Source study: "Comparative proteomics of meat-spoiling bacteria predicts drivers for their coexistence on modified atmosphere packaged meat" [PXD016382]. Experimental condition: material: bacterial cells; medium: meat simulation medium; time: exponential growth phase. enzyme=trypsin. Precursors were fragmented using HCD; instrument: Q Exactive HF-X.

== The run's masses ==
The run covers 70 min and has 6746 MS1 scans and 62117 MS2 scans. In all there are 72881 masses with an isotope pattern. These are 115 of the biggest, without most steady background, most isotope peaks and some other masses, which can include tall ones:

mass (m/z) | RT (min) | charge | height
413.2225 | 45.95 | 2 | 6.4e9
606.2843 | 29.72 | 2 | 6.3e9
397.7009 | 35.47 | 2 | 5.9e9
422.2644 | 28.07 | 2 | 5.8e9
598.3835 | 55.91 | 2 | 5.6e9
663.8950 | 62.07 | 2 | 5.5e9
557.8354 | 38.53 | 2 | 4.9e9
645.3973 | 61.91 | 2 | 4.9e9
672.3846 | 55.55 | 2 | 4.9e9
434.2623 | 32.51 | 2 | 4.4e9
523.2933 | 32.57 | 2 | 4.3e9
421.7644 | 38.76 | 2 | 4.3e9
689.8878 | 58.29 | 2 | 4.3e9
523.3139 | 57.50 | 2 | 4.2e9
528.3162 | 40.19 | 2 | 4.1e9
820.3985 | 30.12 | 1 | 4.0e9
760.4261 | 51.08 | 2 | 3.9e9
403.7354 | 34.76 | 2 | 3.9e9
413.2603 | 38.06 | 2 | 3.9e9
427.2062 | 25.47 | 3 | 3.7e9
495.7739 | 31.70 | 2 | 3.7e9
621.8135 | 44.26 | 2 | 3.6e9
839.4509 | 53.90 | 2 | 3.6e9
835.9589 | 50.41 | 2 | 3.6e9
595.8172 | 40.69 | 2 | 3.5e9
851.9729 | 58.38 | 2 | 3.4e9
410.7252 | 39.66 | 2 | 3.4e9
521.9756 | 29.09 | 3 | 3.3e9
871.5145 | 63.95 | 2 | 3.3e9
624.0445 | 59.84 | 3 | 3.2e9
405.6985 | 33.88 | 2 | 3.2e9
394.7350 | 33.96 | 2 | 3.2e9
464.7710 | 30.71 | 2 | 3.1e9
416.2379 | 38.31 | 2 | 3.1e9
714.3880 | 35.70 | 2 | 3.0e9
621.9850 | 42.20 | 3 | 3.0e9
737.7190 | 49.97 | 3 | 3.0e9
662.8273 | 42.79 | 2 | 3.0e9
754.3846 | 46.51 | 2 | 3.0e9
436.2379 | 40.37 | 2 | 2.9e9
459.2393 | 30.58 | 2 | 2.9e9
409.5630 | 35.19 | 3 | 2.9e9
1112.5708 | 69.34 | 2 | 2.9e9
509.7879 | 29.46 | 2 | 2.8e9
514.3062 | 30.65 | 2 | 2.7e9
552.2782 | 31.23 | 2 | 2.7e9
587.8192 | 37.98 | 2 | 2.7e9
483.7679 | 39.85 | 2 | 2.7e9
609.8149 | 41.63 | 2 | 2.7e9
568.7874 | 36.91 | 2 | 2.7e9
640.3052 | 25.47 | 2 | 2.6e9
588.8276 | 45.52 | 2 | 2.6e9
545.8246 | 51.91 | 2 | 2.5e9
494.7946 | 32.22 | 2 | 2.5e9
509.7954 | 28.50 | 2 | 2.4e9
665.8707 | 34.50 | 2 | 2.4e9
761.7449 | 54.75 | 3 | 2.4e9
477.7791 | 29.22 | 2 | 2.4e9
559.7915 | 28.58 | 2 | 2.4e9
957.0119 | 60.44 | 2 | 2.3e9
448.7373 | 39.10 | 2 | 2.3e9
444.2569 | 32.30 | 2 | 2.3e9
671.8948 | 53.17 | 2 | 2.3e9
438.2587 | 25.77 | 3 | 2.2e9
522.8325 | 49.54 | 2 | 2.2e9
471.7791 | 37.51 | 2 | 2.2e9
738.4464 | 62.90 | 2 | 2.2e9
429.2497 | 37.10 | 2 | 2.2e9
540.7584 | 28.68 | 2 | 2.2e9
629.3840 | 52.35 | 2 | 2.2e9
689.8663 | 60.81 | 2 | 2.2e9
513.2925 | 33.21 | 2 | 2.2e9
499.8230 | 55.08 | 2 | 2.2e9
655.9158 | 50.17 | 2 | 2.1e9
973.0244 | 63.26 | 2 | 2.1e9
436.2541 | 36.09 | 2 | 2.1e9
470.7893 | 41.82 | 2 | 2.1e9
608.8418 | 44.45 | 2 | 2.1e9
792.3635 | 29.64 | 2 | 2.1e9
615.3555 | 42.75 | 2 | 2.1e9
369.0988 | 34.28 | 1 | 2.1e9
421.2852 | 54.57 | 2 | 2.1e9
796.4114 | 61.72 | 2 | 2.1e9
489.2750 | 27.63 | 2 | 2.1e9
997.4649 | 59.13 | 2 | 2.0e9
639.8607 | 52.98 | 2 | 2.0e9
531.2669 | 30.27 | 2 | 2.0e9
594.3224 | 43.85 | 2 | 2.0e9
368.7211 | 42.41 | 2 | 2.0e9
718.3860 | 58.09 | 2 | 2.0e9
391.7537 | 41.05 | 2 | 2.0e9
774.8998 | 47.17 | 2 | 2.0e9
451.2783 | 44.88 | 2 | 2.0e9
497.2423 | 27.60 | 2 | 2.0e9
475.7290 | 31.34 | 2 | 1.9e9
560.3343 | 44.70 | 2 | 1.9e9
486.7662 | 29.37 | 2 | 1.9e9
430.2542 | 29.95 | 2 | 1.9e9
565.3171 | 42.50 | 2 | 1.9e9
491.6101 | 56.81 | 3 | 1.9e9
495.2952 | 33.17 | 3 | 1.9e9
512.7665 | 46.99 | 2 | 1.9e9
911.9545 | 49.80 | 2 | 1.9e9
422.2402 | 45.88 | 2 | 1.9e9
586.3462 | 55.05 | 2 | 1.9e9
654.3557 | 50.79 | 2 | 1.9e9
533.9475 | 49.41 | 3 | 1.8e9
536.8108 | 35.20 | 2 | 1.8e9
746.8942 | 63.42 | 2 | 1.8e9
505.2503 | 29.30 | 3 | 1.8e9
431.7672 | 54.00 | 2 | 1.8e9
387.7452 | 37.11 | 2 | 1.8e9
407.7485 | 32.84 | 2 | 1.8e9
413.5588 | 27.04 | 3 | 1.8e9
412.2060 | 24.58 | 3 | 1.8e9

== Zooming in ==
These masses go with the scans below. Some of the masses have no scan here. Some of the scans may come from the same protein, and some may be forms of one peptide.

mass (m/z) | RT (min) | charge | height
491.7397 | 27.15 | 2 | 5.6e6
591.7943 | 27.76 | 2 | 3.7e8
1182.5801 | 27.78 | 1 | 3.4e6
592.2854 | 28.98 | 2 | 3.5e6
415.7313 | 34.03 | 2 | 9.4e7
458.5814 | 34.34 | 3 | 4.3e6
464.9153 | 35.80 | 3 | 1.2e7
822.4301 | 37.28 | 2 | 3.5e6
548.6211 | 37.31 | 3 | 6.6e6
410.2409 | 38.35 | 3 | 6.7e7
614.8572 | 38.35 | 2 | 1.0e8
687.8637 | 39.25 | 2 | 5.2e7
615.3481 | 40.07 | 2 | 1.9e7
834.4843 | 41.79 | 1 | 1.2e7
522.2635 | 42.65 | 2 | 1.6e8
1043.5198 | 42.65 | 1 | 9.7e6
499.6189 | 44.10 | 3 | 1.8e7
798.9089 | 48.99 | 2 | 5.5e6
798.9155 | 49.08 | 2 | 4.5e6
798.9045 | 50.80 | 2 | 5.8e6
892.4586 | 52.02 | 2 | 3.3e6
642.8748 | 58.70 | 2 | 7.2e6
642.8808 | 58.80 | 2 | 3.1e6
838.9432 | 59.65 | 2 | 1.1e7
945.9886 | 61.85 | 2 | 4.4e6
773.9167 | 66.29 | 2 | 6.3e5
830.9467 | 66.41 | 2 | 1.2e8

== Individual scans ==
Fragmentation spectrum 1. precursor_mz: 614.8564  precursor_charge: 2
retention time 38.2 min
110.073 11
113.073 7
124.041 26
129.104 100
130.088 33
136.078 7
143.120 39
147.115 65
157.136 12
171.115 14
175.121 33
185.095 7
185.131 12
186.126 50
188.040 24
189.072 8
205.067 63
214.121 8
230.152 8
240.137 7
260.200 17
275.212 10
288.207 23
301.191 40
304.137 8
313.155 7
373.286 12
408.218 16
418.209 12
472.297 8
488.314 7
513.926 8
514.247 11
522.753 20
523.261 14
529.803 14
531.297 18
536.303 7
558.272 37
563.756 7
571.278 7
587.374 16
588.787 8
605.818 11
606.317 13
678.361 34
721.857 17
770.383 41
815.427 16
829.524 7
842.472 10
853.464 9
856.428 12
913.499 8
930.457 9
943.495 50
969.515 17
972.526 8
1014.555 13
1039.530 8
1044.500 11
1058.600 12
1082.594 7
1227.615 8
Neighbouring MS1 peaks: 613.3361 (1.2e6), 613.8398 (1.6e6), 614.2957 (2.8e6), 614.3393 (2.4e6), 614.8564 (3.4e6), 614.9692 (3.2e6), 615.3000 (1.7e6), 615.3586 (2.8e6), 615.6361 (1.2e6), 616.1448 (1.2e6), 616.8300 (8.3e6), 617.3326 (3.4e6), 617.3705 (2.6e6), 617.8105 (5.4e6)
Assignments: y1 at 147.12; y2 at 260.20; y3 at 373.29; y4 at 488.31; y7 at 829.52; y9 at 1058.60; y9²⁺ at 529.80; b2 at 171.12; b8 at 856.43; b9 at 969.52; b10 at 1082.59; y1-H2O at 129.10; y1-NH3 at 130.09; b6-NH3²⁺ at 313.16; a2 at 143.12
ID: GLDNNKVDLIK
Estimated probability: 99%
Not ruled out: none
Apparently also in the isolation window: GM(+15.99)VPSGASTGEHEAVELR, charge 3, m/z 614.97; its peaks: y1 at 175.12; b2 at 205.07; y2 at 288.21; b3 at 304.14; y7 at 853.46; y9 at 1039.53; y11 at 1227.62

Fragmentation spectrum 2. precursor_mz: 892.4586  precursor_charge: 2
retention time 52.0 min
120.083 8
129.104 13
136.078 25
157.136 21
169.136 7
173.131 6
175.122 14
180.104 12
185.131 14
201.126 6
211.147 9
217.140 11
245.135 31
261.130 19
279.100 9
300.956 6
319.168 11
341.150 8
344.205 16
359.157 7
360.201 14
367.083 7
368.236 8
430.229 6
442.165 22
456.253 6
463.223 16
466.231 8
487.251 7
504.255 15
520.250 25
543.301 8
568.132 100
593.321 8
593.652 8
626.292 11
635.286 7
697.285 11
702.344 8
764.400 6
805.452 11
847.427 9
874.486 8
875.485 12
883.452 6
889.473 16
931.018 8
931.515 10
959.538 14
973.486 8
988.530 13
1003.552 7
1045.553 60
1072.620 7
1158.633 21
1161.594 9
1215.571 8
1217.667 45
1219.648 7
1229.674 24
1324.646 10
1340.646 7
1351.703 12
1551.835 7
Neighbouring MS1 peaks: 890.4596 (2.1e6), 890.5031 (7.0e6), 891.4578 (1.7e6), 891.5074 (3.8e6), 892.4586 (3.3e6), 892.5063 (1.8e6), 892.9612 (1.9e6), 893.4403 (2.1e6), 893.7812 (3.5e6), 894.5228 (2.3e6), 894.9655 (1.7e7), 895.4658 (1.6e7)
Assignments: y1 at 175.12; y9 at 874.49; y10 at 931.52; y11 at 988.53; y12 at 1045.55; y13 at 1158.63; y14 at 1229.67; b2 at 279.10; b3 at 442.17; b5 at 626.29; y5-NH3 at 543.30; parent-H2O²⁺ at 883.45; internal DYIA at 463.22; imm. Y at 136.08
ID: YDYIAIGGGSGGIASINR
Estimated probability: 90%
Not ruled out: none

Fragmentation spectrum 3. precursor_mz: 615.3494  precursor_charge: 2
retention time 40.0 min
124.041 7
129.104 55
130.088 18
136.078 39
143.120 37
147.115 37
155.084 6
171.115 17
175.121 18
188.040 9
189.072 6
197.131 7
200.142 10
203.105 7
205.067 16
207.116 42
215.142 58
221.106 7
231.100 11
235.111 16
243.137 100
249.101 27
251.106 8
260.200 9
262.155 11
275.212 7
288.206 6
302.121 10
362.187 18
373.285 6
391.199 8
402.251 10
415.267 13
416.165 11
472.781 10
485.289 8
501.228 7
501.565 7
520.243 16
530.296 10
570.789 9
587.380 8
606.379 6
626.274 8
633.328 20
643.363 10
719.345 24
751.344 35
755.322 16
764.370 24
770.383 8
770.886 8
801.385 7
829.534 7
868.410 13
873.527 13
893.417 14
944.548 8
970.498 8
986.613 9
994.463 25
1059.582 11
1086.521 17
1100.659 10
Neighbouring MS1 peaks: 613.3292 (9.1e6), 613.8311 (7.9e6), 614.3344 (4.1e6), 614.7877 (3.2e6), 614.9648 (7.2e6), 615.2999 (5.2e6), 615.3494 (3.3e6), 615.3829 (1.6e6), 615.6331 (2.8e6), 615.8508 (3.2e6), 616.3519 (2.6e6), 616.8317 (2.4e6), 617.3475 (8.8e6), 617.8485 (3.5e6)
Relative to scan 1, the neutral mass is about 0.99 Da heavier. The peaks in common include scan 1's b2, y1, y2, y3 and y7. Moved by the same mass, divided by the ion's charge: scan 1's b9 to 970.50, y9 to 1059.58, y9²⁺ to 530.30.
Assignments: y1 at 147.12; y2 at 260.20; y3 at 373.29; y5 at 587.38; y7 at 829.53; y7²⁺ at 415.27; y8 at 944.55; y8²⁺ at 472.78; y9 at 1059.58; y9²⁺ at 530.30; b2 at 171.12; b9 at 970.50; y1-H2O at 129.10; y1-NH3 at 130.09; a2 at 143.12
ID: GLDN(+0.98)NKVDLIK
Estimated probability: 98%
Not ruled out: none

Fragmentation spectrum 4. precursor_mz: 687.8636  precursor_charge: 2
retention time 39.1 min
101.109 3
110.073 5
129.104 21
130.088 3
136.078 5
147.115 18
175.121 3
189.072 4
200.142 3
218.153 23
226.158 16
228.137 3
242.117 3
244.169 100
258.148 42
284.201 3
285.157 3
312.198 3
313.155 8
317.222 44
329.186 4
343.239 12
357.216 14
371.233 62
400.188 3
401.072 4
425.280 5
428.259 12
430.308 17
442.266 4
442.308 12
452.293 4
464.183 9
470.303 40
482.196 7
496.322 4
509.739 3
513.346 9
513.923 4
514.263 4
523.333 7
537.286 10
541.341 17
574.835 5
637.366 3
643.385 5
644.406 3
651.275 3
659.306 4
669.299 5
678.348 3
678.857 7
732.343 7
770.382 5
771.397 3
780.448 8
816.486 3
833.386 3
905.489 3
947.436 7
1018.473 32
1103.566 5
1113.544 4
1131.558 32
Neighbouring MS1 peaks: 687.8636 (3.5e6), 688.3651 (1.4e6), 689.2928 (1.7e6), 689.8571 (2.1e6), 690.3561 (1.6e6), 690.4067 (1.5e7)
Assignments: y1 at 147.12; y2 at 244.17; y6 at 643.39; y7 at 780.45; y11²⁺ at 574.84; b5 at 482.20; b7 at 732.34; b8 at 833.39; b9 at 947.44; b10 at 1018.47; b10²⁺ at 509.74; b11 at 1131.56; y1-H2O at 129.10; y1-NH3 at 130.09; y2-H2O at 226.16; b5-H2O at 464.18; b11-H2O at 1113.54; a11 at 1103.57; parent-H2O²⁺ at 678.86; internal PTL at 312.20; imm. K at 101.11; imm. H at 110.07
ID: (-17.03)-QDGPTLHTNAIPK
Estimated probability: 99%
Not ruled out: none

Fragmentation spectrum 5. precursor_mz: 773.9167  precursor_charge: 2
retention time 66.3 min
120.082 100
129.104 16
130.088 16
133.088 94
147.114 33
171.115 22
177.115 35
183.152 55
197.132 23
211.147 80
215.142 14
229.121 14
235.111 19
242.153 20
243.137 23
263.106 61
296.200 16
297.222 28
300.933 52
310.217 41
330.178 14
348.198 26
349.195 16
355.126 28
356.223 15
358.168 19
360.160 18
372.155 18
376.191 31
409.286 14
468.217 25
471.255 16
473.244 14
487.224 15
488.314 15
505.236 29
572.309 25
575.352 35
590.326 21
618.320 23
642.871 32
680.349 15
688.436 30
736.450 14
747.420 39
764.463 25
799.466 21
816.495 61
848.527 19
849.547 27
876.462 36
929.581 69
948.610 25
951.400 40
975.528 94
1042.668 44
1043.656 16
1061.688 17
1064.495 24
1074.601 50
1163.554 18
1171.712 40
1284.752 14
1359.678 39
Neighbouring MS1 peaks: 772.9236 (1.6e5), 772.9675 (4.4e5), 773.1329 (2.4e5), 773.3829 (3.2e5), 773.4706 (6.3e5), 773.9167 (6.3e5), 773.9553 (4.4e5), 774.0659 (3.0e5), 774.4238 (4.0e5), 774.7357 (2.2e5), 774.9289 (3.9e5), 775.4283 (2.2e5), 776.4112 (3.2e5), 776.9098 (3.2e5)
Assignments: y1 at 147.11; y3 at 349.20; y7 at 747.42; y8 at 876.46; y9 at 975.53; y10 at 1074.60; y12 at 1284.75; y12²⁺ at 642.87; b2 at 263.11; b3 at 360.16; b4 at 473.24; b5 at 572.31; y1-H2O at 129.10; y1-NH3 at 130.09; a2 at 235.11; internal PLV at 310.22; internal PLVV at 409.29; imm. F at 120.08
ID: FDPLVVEGLVEAMK
Estimated probability: 90%
Not ruled out: none

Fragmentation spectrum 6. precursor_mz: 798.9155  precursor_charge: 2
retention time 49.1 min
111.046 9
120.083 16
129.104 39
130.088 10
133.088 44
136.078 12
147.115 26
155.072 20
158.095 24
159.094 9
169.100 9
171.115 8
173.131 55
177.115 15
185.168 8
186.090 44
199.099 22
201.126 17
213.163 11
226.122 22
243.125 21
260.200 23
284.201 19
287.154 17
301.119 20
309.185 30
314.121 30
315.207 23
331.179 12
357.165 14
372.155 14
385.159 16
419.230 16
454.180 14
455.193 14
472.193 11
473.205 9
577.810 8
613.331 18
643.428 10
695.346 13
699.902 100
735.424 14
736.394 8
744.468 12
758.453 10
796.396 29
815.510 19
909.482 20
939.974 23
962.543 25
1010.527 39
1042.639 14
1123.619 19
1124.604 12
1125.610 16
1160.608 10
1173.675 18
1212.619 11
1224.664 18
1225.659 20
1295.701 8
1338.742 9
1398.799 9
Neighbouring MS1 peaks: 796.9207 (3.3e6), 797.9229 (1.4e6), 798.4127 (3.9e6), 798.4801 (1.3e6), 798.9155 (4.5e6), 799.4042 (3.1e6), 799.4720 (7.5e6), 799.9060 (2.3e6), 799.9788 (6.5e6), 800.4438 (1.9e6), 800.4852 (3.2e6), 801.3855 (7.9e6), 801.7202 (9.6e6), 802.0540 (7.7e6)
Assignments: y1 at 147.12; y4 at 419.23; y6 at 695.35; y7 at 796.40; y8 at 909.48; y9 at 1010.53; y10 at 1123.62; y11 at 1224.66; y12 at 1295.70; b2 at 186.09; b3 at 301.12; b4 at 372.16; b5 at 473.21; y1-H2O at 129.10; y1-NH3 at 130.09; b5-H2O at 455.19; a2 at 158.10; imm. F at 120.08; y11 isotope at 1225.66
ID: NADATLTITFENGTK as its M+1 isotope
Estimated probability: 99%
Not ruled out: none

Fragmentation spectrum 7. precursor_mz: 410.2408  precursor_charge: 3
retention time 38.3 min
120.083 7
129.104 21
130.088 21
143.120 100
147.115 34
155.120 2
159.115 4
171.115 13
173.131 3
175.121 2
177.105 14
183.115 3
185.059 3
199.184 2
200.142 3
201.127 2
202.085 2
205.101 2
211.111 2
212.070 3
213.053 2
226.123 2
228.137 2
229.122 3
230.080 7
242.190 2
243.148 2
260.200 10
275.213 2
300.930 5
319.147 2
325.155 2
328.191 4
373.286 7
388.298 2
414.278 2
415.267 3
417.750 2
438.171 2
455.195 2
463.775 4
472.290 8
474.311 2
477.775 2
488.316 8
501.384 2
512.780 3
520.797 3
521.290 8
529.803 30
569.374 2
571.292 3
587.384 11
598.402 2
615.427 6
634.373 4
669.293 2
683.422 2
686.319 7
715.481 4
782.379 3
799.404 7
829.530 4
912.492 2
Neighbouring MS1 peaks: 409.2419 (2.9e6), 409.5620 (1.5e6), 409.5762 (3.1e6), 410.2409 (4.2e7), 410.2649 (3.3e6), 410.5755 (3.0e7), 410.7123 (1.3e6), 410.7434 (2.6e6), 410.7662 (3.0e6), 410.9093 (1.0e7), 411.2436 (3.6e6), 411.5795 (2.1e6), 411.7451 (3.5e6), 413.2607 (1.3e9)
The same neutral mass as scan 1, in a different charge state and at about the same time. Recurring here: scan 1's b2, y1, y2, y3, y4, y7 and y9²⁺.
Assignments: y1 at 147.12; y2 at 260.20; y3 at 373.29; y4 at 488.32; y5 at 587.38; y6 at 715.48; y7 at 829.53; y7²⁺ at 415.27; y8²⁺ at 472.29; y9²⁺ at 529.80; b2 at 171.12; y1-H2O at 129.10; y1-NH3 at 130.09; y2-H2O at 242.19; y5-H2O at 569.37; y8-NH3²⁺ at 463.78; y9-H2O²⁺ at 520.80; y9-NH3²⁺ at 521.29; a2 at 143.12; internal LD-CO at 201.13; internal DN-CO at 202.09; internal LD at 229.12; internal DN at 230.08; internal NK at 243.15; internal VDL at 328.19
ID: GLDNNKVDLIK
Estimated probability: 99%
Not ruled out: none
Apparently also in the isolation window: GFNLLKK, charge 2, m/z 410.26; its peaks: b2 at 205.10; y2 at 275.21; b3 at 319.15; y3 at 388.30; y4 at 501.38; y5 at 615.43

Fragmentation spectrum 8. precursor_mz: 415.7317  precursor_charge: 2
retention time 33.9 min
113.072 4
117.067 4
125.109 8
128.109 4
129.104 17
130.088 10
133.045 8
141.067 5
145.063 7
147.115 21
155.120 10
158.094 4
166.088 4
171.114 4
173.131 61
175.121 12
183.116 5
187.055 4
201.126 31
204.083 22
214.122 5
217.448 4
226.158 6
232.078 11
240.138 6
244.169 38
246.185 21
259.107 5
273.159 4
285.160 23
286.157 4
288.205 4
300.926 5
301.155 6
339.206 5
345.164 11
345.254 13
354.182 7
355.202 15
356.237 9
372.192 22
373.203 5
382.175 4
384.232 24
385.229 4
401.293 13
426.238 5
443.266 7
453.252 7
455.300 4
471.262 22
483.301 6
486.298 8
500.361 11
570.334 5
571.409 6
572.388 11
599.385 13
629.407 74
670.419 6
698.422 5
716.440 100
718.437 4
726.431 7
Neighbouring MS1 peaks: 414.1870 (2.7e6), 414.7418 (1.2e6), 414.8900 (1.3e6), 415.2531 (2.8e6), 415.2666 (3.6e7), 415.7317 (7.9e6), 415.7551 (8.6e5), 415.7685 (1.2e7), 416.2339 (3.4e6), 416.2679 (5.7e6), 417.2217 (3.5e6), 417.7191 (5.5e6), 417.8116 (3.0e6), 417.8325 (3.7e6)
Assignments: y1 at 147.12; y2 at 244.17; y4 at 486.30; y5 at 599.39; y6 at 670.42; b2 at 232.08; b3 at 345.16; y1-H2O at 129.10; y1-NH3 at 130.09; y2-H2O at 226.16; y3-H2O at 355.20; a1 at 133.05; a2 at 204.08
ID: C(+57.02)ALIEPK
Estimated probability: 99%
Not ruled out: none

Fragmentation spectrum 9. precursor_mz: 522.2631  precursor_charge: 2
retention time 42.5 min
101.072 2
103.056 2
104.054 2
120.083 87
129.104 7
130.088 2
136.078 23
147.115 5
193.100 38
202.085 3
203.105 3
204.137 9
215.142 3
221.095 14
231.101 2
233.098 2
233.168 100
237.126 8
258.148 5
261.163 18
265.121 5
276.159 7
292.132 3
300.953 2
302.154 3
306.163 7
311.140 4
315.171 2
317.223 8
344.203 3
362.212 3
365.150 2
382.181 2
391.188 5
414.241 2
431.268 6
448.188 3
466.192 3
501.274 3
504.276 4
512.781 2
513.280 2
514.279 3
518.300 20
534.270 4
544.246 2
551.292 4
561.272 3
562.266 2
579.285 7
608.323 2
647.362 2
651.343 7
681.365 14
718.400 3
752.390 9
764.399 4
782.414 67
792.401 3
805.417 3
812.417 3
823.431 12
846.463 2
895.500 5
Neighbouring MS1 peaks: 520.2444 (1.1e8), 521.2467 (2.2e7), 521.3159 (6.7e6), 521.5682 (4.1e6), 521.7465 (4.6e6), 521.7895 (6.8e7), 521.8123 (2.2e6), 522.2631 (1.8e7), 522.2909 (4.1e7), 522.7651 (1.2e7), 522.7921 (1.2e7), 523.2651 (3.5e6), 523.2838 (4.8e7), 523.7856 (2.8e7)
Assignments: y1 at 147.12; y2 at 276.16; y3 at 391.19; y4 at 504.28; y5 at 651.34; y6 at 752.39; y7 at 823.43; b2 at 221.10; b3 at 292.13; y1-H2O at 129.10; y1-NH3 at 130.09; y2-H2O at 258.15; y7-H2O at 805.42; a2 at 193.10; imm. F at 120.08; imm. Y at 136.08
ID: GYATFIDEK
Estimated probability: 99%
Not ruled out: none
Apparently also in the isolation window: FITYSNLGK, charge 2, m/z 521.79; its peaks: y2 at 204.14; b2 at 261.16; y3 at 317.22; b3 at 362.21; y4 at 431.27; y5 at 518.30; y6 at 681.37; y7 at 782.41; y8 at 895.50

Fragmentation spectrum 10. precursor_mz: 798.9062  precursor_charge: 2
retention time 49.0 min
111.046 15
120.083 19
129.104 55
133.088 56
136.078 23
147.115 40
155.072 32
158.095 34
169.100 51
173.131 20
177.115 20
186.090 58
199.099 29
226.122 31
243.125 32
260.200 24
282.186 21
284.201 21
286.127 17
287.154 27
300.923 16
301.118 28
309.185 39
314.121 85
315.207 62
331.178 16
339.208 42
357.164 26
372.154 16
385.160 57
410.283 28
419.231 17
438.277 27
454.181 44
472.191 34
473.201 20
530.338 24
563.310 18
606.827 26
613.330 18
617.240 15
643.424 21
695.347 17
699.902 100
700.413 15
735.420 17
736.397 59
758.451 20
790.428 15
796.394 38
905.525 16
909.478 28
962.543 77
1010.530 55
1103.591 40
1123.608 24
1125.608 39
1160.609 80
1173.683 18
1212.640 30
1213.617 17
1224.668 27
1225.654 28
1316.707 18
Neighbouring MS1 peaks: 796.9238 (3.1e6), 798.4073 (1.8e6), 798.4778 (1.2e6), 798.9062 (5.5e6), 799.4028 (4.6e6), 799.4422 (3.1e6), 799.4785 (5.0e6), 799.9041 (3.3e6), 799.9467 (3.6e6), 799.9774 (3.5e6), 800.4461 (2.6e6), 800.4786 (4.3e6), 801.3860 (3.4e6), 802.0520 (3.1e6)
Assignments: y1 at 147.12; y4 at 419.23; y6 at 695.35; y7 at 796.39; y8 at 909.48; y9 at 1010.53; y10 at 1123.61; y11 at 1224.67; b2 at 186.09; b3 at 301.12; b4 at 372.15; b5 at 473.20; y1-H2O at 129.10; a2 at 158.10; imm. F at 120.08
ID: NADATLTITFENGTK as its M+1 isotope
Estimated probability: 90%
Not ruled out: none

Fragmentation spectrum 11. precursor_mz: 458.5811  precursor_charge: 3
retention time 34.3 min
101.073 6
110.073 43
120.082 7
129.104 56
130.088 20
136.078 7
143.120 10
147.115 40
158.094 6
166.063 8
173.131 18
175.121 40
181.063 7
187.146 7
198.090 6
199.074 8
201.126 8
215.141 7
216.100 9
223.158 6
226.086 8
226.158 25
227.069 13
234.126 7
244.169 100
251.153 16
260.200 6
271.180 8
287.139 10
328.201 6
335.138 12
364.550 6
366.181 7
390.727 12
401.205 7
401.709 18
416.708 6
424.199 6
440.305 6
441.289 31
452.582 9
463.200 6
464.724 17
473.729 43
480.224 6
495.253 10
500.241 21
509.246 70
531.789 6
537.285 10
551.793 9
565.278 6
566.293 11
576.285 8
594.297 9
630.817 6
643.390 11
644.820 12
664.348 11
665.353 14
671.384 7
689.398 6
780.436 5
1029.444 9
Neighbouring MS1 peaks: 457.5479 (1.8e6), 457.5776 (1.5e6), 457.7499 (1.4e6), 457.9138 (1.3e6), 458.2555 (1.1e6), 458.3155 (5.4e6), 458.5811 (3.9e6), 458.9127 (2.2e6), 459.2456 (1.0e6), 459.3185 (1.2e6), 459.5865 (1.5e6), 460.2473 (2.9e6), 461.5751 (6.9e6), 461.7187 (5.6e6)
Against scan 4, the neutral mass is about 0.99 Da lighter. Recurring here: scan 4's y1, y2, y6 and y7. Moved by the same mass, divided by the ion's charge: scan 4's b10²⁺ to 509.25.
Assignments: y1 at 147.12; y2 at 244.17; y6 at 643.39; y7 at 780.44; y7²⁺ at 390.73; b6 at 594.30; b7²⁺ at 366.18; b8²⁺ at 416.71; b9²⁺ at 473.73; b10²⁺ at 509.25; y1-H2O at 129.10; y1-NH3 at 130.09; y2-H2O at 226.16; b2-H2O at 226.09; b2-NH3 at 227.07; b5-H2O at 463.20; b6-H2O at 576.29; b9-H2O²⁺ at 464.72; b10-H2O²⁺ at 500.24; a1 at 101.07; a2 at 216.10; parent-H2O³⁺ at 452.58; internal LH-CO at 223.16; internal LH at 251.15; internal TNA at 287.14; internal HTNA at 424.20; imm. H at 110.07
ID: QDGPT(-18.01)LHTNAIPK
Estimated probability: 80%
Not ruled out: QD(-18.01)GPTLHTNAIPK 5%; other 15%

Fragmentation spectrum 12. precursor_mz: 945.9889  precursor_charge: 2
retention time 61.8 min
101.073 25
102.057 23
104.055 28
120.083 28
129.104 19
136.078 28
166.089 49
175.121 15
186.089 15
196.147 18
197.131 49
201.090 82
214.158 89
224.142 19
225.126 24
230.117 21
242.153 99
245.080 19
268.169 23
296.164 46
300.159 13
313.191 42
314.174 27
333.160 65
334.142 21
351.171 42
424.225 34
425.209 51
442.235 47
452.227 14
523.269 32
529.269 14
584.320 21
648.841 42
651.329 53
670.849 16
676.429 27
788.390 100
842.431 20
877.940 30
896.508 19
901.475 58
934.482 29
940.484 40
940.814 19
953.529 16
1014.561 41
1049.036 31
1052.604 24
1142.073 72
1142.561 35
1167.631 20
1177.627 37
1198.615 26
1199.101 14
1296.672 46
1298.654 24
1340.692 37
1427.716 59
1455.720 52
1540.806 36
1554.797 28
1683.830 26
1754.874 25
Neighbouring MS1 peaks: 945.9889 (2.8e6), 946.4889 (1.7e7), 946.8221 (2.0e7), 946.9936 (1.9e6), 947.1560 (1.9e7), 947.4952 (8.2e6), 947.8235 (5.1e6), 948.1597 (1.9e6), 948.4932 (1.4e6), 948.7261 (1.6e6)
Assignments: y1 at 166.09; y3 at 351.17; b7 at 676.43; b9 at 896.51; b10 at 953.53; b11 at 1052.60; b12 at 1167.63; b12²⁺ at 584.32; b13 at 1296.67; b13²⁺ at 648.84; b14 at 1427.72; b15 at 1540.81; y3-H2O at 333.16; y3-NH3 at 334.14; imm. Q at 101.07; imm. E at 102.06; imm. M at 104.06; imm. F at 120.08; imm. Y at 136.08
ID: VVGLHGIGYGVDEMIQGF
Estimated probability: 90%
Not ruled out: none

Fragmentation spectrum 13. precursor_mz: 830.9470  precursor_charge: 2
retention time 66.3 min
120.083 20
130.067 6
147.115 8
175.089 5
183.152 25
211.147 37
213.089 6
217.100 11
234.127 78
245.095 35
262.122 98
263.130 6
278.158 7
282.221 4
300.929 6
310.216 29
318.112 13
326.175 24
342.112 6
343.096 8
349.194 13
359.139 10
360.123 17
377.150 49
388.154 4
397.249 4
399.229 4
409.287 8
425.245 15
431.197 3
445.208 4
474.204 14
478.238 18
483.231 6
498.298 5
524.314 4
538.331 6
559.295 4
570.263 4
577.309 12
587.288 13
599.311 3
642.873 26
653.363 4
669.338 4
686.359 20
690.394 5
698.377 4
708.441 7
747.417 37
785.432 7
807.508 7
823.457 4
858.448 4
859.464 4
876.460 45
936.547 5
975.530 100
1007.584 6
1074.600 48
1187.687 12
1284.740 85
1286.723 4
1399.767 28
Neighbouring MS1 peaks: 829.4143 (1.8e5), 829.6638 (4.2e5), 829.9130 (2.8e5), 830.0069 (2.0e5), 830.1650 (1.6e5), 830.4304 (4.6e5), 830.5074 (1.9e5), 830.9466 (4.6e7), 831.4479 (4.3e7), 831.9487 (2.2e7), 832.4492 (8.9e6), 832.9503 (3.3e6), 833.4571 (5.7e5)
Against scan 5, the neutral mass is about 114.06 Da heavier. Recurring here: that scan's y1, y3, y7, y8, y9, y10, y12 and y12²⁺. Moved by the same mass: scan 5's b5 to 686.36 (b6 here).
Assignments: y1 at 147.12; y2 at 278.16; y3 at 349.19; y4 at 478.24; y5 at 577.31; y6 at 690.39; y7 at 747.42; y8 at 876.46; y9 at 975.53; y10 at 1074.60; y11 at 1187.69; y12 at 1284.74; y12²⁺ at 642.87; y13 at 1399.77; b2 at 262.12; b3 at 377.15; b4 at 474.20; b5 at 587.29; b6 at 686.36; b7 at 785.43; y5-H2O at 559.30; y8-H2O at 858.45; b2-NH3 at 245.10; b3-H2O at 359.14; b3-NH3 at 360.12; b5-NH3 at 570.26; b6-NH3 at 669.34; a2 at 234.13; internal PL-CO at 183.15; internal PL at 211.15; internal DP at 213.09; internal PLV at 310.22; internal DPL at 326.18; internal VEGL at 399.23; internal PLVV at 409.29; internal DPLV at 425.25; internal PLVVE at 538.33; imm. F at 120.08
ID: NFDPLVVEGLVEAMK
Estimated probability: 99%
Not ruled out: none

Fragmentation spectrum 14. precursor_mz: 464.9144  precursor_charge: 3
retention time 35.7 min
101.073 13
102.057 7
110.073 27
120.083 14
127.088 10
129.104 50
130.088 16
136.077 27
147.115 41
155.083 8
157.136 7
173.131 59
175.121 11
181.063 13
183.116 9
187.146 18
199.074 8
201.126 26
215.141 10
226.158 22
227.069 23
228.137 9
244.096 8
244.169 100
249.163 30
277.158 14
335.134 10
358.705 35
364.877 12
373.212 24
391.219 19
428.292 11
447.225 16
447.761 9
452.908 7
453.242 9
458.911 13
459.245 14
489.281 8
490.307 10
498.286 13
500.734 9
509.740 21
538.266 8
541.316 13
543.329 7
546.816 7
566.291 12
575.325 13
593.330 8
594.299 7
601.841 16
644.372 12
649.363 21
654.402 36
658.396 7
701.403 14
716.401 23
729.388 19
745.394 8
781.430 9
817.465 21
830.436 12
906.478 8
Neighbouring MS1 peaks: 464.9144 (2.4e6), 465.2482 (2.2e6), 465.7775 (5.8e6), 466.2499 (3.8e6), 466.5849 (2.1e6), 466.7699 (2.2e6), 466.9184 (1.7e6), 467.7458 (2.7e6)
Assignments: y1 at 147.12; y2 at 244.17; y4 at 428.29; y6 at 644.37; y7 at 781.43; y7²⁺ at 391.22; y8²⁺ at 447.76; y9²⁺ at 498.29; y10²⁺ at 546.82; y10³⁺ at 364.88; y11²⁺ at 575.33; b2 at 244.10; y1-H2O at 129.10; y1-NH3 at 130.09; y2-H2O at 226.16; y9-H2O²⁺ at 489.28; b2-NH3 at 227.07; b6-H2O at 594.30; b10-H2O²⁺ at 509.74; a1 at 101.07; parent-H2O³⁺ at 458.91; imm. H at 110.07; parent-H2O³⁺ isotope at 459.25
ID: QDGPTLHTN(+0.98)AIPK
Estimated probability: 98%
Not ruled out: none

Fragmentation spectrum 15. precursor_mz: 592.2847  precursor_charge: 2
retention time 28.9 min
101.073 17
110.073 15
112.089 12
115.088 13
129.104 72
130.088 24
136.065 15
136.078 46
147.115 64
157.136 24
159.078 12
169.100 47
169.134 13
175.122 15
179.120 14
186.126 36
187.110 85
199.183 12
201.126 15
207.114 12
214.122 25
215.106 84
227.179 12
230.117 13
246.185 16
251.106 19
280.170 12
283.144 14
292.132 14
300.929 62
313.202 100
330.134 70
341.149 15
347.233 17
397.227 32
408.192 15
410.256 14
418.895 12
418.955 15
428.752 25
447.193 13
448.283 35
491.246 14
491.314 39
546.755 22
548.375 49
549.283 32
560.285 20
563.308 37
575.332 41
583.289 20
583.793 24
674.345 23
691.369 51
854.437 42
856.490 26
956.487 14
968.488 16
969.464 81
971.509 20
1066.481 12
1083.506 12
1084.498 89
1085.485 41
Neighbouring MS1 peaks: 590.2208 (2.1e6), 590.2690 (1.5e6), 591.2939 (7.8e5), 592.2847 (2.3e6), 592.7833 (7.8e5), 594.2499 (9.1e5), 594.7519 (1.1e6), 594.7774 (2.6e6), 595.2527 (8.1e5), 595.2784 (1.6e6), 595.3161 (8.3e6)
Assignments: y1 at 147.12; y2 at 246.19; y3 at 347.23; y4 at 448.28; y5 at 563.31; y6 at 691.37; y7 at 854.44; y8 at 969.46; y9 at 1084.50; b2 at 215.11; b3 at 330.13; y1-H2O at 129.10; y1-NH3 at 130.09; y6-NH3 at 674.35; y9-H2O at 1066.48; a2 at 187.11; internal TV at 201.13; internal YQ at 292.13; imm. Q at 101.07; imm. Y at 136.08
ID: VDDYQN(+0.98)TTVK
Estimated probability: 99%
Not ruled out: none

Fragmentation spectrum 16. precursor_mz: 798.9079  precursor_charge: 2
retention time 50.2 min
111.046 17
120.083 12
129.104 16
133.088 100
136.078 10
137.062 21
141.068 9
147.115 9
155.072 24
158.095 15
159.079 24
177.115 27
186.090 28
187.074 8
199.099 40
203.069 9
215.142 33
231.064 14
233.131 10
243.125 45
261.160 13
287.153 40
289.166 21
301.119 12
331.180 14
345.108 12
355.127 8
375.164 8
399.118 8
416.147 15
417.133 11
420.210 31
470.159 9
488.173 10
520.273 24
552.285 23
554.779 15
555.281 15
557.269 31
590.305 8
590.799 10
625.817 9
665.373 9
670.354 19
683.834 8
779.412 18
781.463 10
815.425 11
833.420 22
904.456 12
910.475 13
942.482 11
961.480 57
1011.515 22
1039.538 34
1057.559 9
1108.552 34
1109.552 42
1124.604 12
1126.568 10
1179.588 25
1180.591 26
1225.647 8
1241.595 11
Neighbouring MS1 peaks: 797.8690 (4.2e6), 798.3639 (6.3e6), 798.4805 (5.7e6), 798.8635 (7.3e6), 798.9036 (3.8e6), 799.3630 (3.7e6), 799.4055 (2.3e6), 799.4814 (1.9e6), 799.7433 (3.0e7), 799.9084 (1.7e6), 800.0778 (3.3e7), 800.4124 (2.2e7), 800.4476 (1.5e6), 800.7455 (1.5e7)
Assignments: y1 at 147.12; y4 at 420.21; y9 at 1011.52; y10 at 1124.60; y11 at 1225.65; b2 at 186.09; b3 at 301.12; y1-H2O at 129.10; b4-NH3 at 355.13; a2 at 158.10; imm. F at 120.08
ID: NADATLTITFEN(+0.98)GTK
Estimated probability: 75%
Not ruled out: other 25%

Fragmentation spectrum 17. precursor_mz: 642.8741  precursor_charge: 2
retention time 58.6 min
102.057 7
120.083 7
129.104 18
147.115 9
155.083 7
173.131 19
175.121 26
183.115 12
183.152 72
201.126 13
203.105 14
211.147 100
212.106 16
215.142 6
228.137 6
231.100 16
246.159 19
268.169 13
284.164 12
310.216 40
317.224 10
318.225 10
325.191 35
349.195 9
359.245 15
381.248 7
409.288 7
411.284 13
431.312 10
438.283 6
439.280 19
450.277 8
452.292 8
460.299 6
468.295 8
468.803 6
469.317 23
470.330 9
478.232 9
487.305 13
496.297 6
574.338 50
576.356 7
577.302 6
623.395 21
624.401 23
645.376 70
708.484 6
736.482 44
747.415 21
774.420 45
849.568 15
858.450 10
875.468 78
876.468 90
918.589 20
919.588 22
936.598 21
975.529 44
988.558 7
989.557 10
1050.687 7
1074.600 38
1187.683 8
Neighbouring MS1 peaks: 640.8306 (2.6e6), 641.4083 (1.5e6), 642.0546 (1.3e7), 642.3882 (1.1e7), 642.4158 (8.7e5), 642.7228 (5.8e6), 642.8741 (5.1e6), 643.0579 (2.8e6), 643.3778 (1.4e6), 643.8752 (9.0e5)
Relative to scan 5, this peptide measures about 262.09 Da lighter. Shared peaks include that scan's y1, y3, y7, y8, y9 and y10. Moved by the same mass: that scan's b5 to 310.22 (b3 here).
Assignments: y1 at 147.12; y3 at 349.20; y5 at 577.30; y7 at 747.42; y8 at 876.47; y9 at 975.53; y10 at 1074.60; y11 at 1187.68; b2 at 211.15; b3 at 310.22; b4 at 409.29; y1-H2O at 129.10; y8-H2O at 858.45; a2 at 183.15; imm. E at 102.06
ID: PLVVEGLVEAMK
Estimated probability: 99%
Not ruled out: none

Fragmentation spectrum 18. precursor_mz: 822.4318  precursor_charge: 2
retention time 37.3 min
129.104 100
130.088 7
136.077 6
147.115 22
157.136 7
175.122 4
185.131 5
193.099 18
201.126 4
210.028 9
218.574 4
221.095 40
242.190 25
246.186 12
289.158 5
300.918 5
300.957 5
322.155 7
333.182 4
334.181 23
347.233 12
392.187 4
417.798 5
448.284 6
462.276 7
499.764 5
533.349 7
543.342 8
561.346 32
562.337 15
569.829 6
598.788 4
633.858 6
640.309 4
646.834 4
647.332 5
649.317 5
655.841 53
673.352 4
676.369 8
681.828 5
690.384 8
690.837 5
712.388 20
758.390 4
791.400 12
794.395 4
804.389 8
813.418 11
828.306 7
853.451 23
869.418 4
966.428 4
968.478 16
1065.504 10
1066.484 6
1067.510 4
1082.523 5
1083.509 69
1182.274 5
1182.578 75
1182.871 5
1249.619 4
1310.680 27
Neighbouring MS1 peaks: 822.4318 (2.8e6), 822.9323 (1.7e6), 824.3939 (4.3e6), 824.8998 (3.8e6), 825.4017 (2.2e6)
Compared with scan 15, this peptide measures about 460.29 Da heavier. Recurring here: that scan's y1, y2, y3 and y4.
Assignments: y1 at 147.12; y2 at 246.19; y3 at 347.23; y4 at 448.28; y6 at 690.38; y7 at 853.45; y8 at 968.48; y9 at 1083.51; y10 at 1182.58; y11 at 1310.68; y11²⁺ at 655.84; y12²⁺ at 712.39; b2 at 221.10; b3 at 334.18; b4 at 462.28; b5 at 561.35; b6 at 676.37; b7 at 791.40; b9 at 1082.52; b10²⁺ at 598.79; b11²⁺ at 649.32; y1-H2O at 129.10; y1-NH3 at 130.09; y6-NH3 at 673.35; y9-NH3 at 1066.48; y11-H2O²⁺ at 646.83; y11-NH3²⁺ at 647.33; b5-H2O at 543.34; b9-NH3 at 1065.50; b11-H2O²⁺ at 640.31; b12-H2O²⁺ at 690.84; a2 at 193.10; a5 at 533.35; parent-H2O²⁺ at 813.42; internal TV at 201.13; internal IK at 242.19; imm. Y at 136.08
ID: GYIKVDDYQNTTVK
Estimated probability: 99%
Not ruled out: none

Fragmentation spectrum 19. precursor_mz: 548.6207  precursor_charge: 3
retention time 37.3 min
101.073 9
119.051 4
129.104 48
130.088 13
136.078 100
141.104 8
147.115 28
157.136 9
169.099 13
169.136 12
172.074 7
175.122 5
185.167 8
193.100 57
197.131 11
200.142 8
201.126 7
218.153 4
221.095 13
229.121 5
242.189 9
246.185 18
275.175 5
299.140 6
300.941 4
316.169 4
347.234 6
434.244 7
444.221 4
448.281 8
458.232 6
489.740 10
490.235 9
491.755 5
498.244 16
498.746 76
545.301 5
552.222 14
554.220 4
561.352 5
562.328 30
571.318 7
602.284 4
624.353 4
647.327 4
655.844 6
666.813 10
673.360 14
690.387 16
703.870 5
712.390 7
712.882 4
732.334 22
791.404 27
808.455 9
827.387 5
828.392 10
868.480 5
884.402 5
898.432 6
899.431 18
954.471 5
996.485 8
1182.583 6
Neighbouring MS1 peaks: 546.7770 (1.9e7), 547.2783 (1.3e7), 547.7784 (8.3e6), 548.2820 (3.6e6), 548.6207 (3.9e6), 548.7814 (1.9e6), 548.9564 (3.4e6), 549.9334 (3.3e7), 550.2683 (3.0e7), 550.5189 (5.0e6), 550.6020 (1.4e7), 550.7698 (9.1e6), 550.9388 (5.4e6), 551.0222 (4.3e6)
The same neutral mass as scan 18, in a different charge state and at about the same time. Recurring here: scan 18's y1, y2, y3, y4, y6, y10, y11²⁺ and y12²⁺.
Assignments: y1 at 147.12; y2 at 246.19; y3 at 347.23; y4 at 448.28; y5 at 562.33; y6 at 690.39; y10 at 1182.58; y11²⁺ at 655.84; y12²⁺ at 712.39; b2 at 221.10; b5 at 561.35; b7 at 791.40; b8 at 954.47; y1-H2O at 129.10; y1-NH3 at 130.09; y5-NH3 at 545.30; y6-NH3 at 673.36; y11-NH3²⁺ at 647.33; y12-NH3²⁺ at 703.87; b3-H2O at 316.17; a2 at 193.10; internal TV at 201.13; internal IK at 242.19; internal KVDD at 458.23; imm. Q at 101.07; imm. Y at 136.08
ID: GYIKVDDYQNTTVK
Estimated probability: 99%
Not ruled out: none

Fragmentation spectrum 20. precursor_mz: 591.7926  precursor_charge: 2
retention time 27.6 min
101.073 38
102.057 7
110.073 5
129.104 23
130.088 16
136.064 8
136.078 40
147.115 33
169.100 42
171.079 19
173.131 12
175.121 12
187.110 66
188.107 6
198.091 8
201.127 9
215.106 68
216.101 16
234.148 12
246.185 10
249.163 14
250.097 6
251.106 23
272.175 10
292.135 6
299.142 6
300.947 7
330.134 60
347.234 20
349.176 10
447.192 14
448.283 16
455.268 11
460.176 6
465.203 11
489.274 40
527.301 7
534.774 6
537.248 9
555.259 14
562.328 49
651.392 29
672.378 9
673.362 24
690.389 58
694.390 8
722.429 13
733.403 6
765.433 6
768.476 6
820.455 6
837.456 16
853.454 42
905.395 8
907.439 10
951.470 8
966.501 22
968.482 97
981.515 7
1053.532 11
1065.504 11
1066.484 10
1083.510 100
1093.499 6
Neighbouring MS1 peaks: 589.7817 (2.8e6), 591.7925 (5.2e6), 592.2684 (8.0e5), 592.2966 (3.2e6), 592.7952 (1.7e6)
Against scan 15, the neutral mass is about 0.98 Da lighter. Shared peaks include scan 15's b2, b3, y1, y2, y3 and y4. Shifted by that mass: scan 15's y5 to 562.33, y6 to 690.39, y7 to 853.45, y8 to 968.48, y9 to 1083.51.
Assignments: y1 at 147.12; y2 at 246.19; y3 at 347.23; y4 at 448.28; y5 at 562.33; y6 at 690.39; y7 at 853.45; y8 at 968.48; y9 at 1083.51; b2 at 215.11; b3 at 330.13; y1-H2O at 129.10; y1-NH3 at 130.09; y6-H2O at 672.38; y6-NH3 at 673.36; y9-H2O at 1065.50; y9-NH3 at 1066.48; a2 at 187.11; internal TV-CO at 173.13; internal NT-CO at 188.11; internal NT-H2O at 198.09; internal TV at 201.13; internal NT at 216.10; internal YQ at 292.14; imm. Q at 101.07; imm. Y at 136.08
ID: VDDYQNTTVK
Estimated probability: 99%
Not ruled out: none

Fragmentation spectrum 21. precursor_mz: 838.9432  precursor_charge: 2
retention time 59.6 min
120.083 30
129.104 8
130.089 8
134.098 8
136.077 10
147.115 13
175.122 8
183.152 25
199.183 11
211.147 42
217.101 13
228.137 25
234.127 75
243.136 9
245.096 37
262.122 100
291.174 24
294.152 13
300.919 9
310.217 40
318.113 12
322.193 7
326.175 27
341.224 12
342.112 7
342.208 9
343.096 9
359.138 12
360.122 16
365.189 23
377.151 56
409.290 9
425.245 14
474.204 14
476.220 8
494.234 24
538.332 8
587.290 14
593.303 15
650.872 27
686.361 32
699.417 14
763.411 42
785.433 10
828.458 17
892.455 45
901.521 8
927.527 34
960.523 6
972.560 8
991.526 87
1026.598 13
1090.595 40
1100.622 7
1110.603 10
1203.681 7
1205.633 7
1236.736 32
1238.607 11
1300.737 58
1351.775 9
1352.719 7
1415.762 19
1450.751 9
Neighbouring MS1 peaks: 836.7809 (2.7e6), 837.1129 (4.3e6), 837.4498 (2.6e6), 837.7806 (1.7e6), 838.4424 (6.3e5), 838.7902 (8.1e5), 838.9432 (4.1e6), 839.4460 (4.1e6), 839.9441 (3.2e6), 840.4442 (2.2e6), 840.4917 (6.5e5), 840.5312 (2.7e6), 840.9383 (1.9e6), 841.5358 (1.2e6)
Against scan 13, the neutral mass is about 15.99 Da heavier. Shared peaks include that scan's b2, b3, b4, b5, b6, b7 and y1. Moved by the same mass: that scan's y2 to 294.15, y3 to 365.19, y4 to 494.23, y5 to 593.30, y7 to 763.41.
Assignments: y1 at 147.12; y2 at 294.15; y3 at 365.19; y4 at 494.23; y5 at 593.30; y7 at 763.41; y8 at 892.46; y9 at 991.53; y10 at 1090.60; y11 at 1203.68; y12 at 1300.74; y12²⁺ at 650.87; y13 at 1415.76; b2 at 262.12; b3 at 377.15; b4 at 474.20; b5 at 587.29; b6 at 686.36; b7 at 785.43; y1-H2O at 129.10; y1-NH3 at 130.09; y4-H2O at 476.22; y7-CH4SO at 699.42; y8-CH4SO at 828.46; y9-CH4SO at 927.53; y10-CH4SO at 1026.60; y12-CH4SO at 1236.74; b2-NH3 at 245.10; b3-H2O at 359.14; b3-NH3 at 360.12; a2 at 234.13; internal PL-CO at 183.15; internal PL at 211.15; internal PLV at 310.22; internal DPL at 326.18; internal LVE at 342.21; internal DPLV at 425.25; internal PLVVE at 538.33; imm. F at 120.08
ID: NFDPLVVEGLVEAM(+15.99)K
Estimated probability: 99%
Not ruled out: none

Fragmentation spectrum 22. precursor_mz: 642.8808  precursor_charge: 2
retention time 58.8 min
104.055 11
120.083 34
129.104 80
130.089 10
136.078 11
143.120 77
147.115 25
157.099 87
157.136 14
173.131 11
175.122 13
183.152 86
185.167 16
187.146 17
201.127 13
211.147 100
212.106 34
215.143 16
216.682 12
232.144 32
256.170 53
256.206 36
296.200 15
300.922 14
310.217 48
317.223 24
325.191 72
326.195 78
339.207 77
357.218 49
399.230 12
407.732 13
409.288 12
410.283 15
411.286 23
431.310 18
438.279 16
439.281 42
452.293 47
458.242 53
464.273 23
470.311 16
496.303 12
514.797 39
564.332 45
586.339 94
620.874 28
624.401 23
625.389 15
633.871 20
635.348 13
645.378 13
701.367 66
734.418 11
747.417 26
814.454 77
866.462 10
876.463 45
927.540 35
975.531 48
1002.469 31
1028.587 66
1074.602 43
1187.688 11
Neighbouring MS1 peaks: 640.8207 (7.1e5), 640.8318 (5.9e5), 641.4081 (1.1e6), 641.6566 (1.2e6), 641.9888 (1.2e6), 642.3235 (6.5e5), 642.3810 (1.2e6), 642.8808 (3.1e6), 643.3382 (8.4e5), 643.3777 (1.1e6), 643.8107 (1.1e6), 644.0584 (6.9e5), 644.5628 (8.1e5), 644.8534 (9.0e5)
Same precursor as scan 17 and at about the same time. Shared peaks include scan 17's b3, b4, y1, y7, y8, y9, y10 and y11.
Assignments: y1 at 147.12; y7 at 747.42; y8 at 876.46; y9 at 975.53; y10 at 1074.60; y11 at 1187.69; b2 at 211.15; b3 at 310.22; b4 at 409.29; y1-H2O at 129.10; y1-NH3 at 130.09; a2 at 183.15; parent-H2O²⁺ at 633.87; internal VEGL at 399.23; imm. M at 104.06
ID: PLVVEGLVEAMK
Estimated probability: 90%
Not ruled out: none

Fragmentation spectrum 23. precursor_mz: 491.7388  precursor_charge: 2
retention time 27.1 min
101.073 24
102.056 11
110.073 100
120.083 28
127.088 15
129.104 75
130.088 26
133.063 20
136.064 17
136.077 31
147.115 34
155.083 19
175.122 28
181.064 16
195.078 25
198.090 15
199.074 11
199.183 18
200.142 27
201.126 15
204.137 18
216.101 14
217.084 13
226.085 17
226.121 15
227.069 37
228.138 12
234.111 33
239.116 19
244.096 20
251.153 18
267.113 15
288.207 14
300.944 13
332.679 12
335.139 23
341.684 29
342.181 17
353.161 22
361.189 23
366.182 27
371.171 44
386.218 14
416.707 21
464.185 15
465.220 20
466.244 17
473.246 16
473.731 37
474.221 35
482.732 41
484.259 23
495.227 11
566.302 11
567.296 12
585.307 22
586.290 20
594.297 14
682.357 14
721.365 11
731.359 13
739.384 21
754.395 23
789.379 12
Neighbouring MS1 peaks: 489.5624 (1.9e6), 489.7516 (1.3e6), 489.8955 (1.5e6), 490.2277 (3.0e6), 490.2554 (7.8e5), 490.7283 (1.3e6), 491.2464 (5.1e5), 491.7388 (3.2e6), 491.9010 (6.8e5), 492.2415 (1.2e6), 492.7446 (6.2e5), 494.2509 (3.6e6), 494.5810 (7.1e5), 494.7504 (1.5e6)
Relative to scan 14, the neutral mass is about 410.26 Da lighter. Recurring here: scan 14's b2. Moved by the same mass, divided by the ion's charge: that scan's y6 to 234.11 (y2 here), y7 to 371.17 (y3 here), y10²⁺ to 341.68 (y6²⁺ here).
Assignments: y1 at 133.06; y2 at 234.11; y3 at 371.17; y4 at 484.26; y5 at 585.31; y6 at 682.36; y6²⁺ at 341.68; y7 at 739.38; b2 at 244.10; y2-NH3 at 217.08; y3-H2O at 353.16; y4-H2O at 466.24; y5-H2O at 567.30; y6-H2O²⁺ at 332.68; y7-H2O²⁺ at 361.19; b2-H2O at 226.09; b2-NH3 at 227.07; b6-H2O at 594.30; b7-H2O at 731.36; b7-H2O²⁺ at 366.18; b8-H2O²⁺ at 416.71; a1 at 101.07; a2 at 216.10; parent-H2O²⁺ at 482.73; internal GP-CO at 127.09; internal GP at 155.08; internal HT at 239.12; internal LH at 251.15; imm. H at 110.07
ID: QDGPTLHTN
Estimated probability: 99%
Not ruled out: none

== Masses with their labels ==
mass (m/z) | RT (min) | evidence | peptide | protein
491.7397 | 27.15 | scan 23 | QDGPTLHTN | Glutathione reductase (A0A7Z8G5L4)
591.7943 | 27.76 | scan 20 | VDDYQNTTVK | a variant or close relative of Glutathione reductase (A0A7Z8G5L4)
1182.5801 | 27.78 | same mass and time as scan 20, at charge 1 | VDDYQNTTVK | a variant or close relative of Glutathione reductase (A0A7Z8G5L4)
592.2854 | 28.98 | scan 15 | VDDYQN(+0.98)TTVK | a variant or close relative of Glutathione reductase (A0A7Z8G5L4)
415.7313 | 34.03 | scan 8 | C(+57.02)ALIEPK | Glutathione reductase (A0A7Z8G5L4)
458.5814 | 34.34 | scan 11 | QDGPT(-18.01)LHTNAIPK (site uncertain) | Glutathione reductase (A0A7Z8G5L4)
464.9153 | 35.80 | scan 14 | QDGPTLHTN(+0.98)AIPK | Glutathione reductase (A0A7Z8G5L4)
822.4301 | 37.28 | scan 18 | GYIKVDDYQNTTVK | a variant or close relative of Glutathione reductase (A0A7Z8G5L4)
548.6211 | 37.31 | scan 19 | GYIKVDDYQNTTVK | a variant or close relative of Glutathione reductase (A0A7Z8G5L4)
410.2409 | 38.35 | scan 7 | GLDNNKVDLIK | Glutathione reductase (A0A7Z8G5L4)
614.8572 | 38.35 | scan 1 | GLDNNKVDLIK | Glutathione reductase (A0A7Z8G5L4)
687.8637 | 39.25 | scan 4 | (-17.03)-QDGPTLHTNAIPK | Glutathione reductase (A0A7Z8G5L4)
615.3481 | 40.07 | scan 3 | GLDN(+0.98)NKVDLIK | Glutathione reductase (A0A7Z8G5L4)
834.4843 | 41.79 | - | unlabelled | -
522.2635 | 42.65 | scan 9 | GYATFIDEK | Glutathione reductase (A0A7Z8G5L4)
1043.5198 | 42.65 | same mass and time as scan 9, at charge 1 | GYATFIDEK | Glutathione reductase (A0A7Z8G5L4)
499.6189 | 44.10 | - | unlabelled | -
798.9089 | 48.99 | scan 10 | NADATLTITFENGTK as its M+1 isotope | Glutathione reductase (A0A7Z8G5L4)
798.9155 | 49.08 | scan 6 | NADATLTITFENGTK as its M+1 isotope | Glutathione reductase (A0A7Z8G5L4)
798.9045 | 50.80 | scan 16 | NADATLTITFEN(+0.98)GTK (uncertain) | Glutathione reductase (A0A7Z8G5L4), if the peptide is right
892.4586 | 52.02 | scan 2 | YDYIAIGGGSGGIASINR | Glutathione reductase (A0A7Z8G5L4)
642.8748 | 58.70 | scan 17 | PLVVEGLVEAMK | Glutathione reductase (A0A7Z8G5L4)
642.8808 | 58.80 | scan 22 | PLVVEGLVEAMK | Glutathione reductase (A0A7Z8G5L4)
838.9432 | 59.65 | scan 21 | NFDPLVVEGLVEAM(+15.99)K | Glutathione reductase (A0A7Z8G5L4)
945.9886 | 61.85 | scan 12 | VVGLHGIGYGVDEMIQGF | a variant or close relative of Glutathione reductase (A0A7Z8G5L4)
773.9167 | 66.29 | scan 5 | FDPLVVEGLVEAMK | Glutathione reductase (A0A7Z8G5L4)
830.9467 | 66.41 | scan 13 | NFDPLVVEGLVEAMK | Glutathione reductase (A0A7Z8G5L4)

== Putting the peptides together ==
- Scans 1, 2, 3, 4, 5, 6, 7, 8, 9, 10, 11, 12, 13, 14, 15, 17, 18, 19, 20, 21, 22 and 23: 13 peptides of Glutathione reductase (CKN69_06045, A0A7Z8G5L4) or of its close relatives. Scan 16 may belong here too.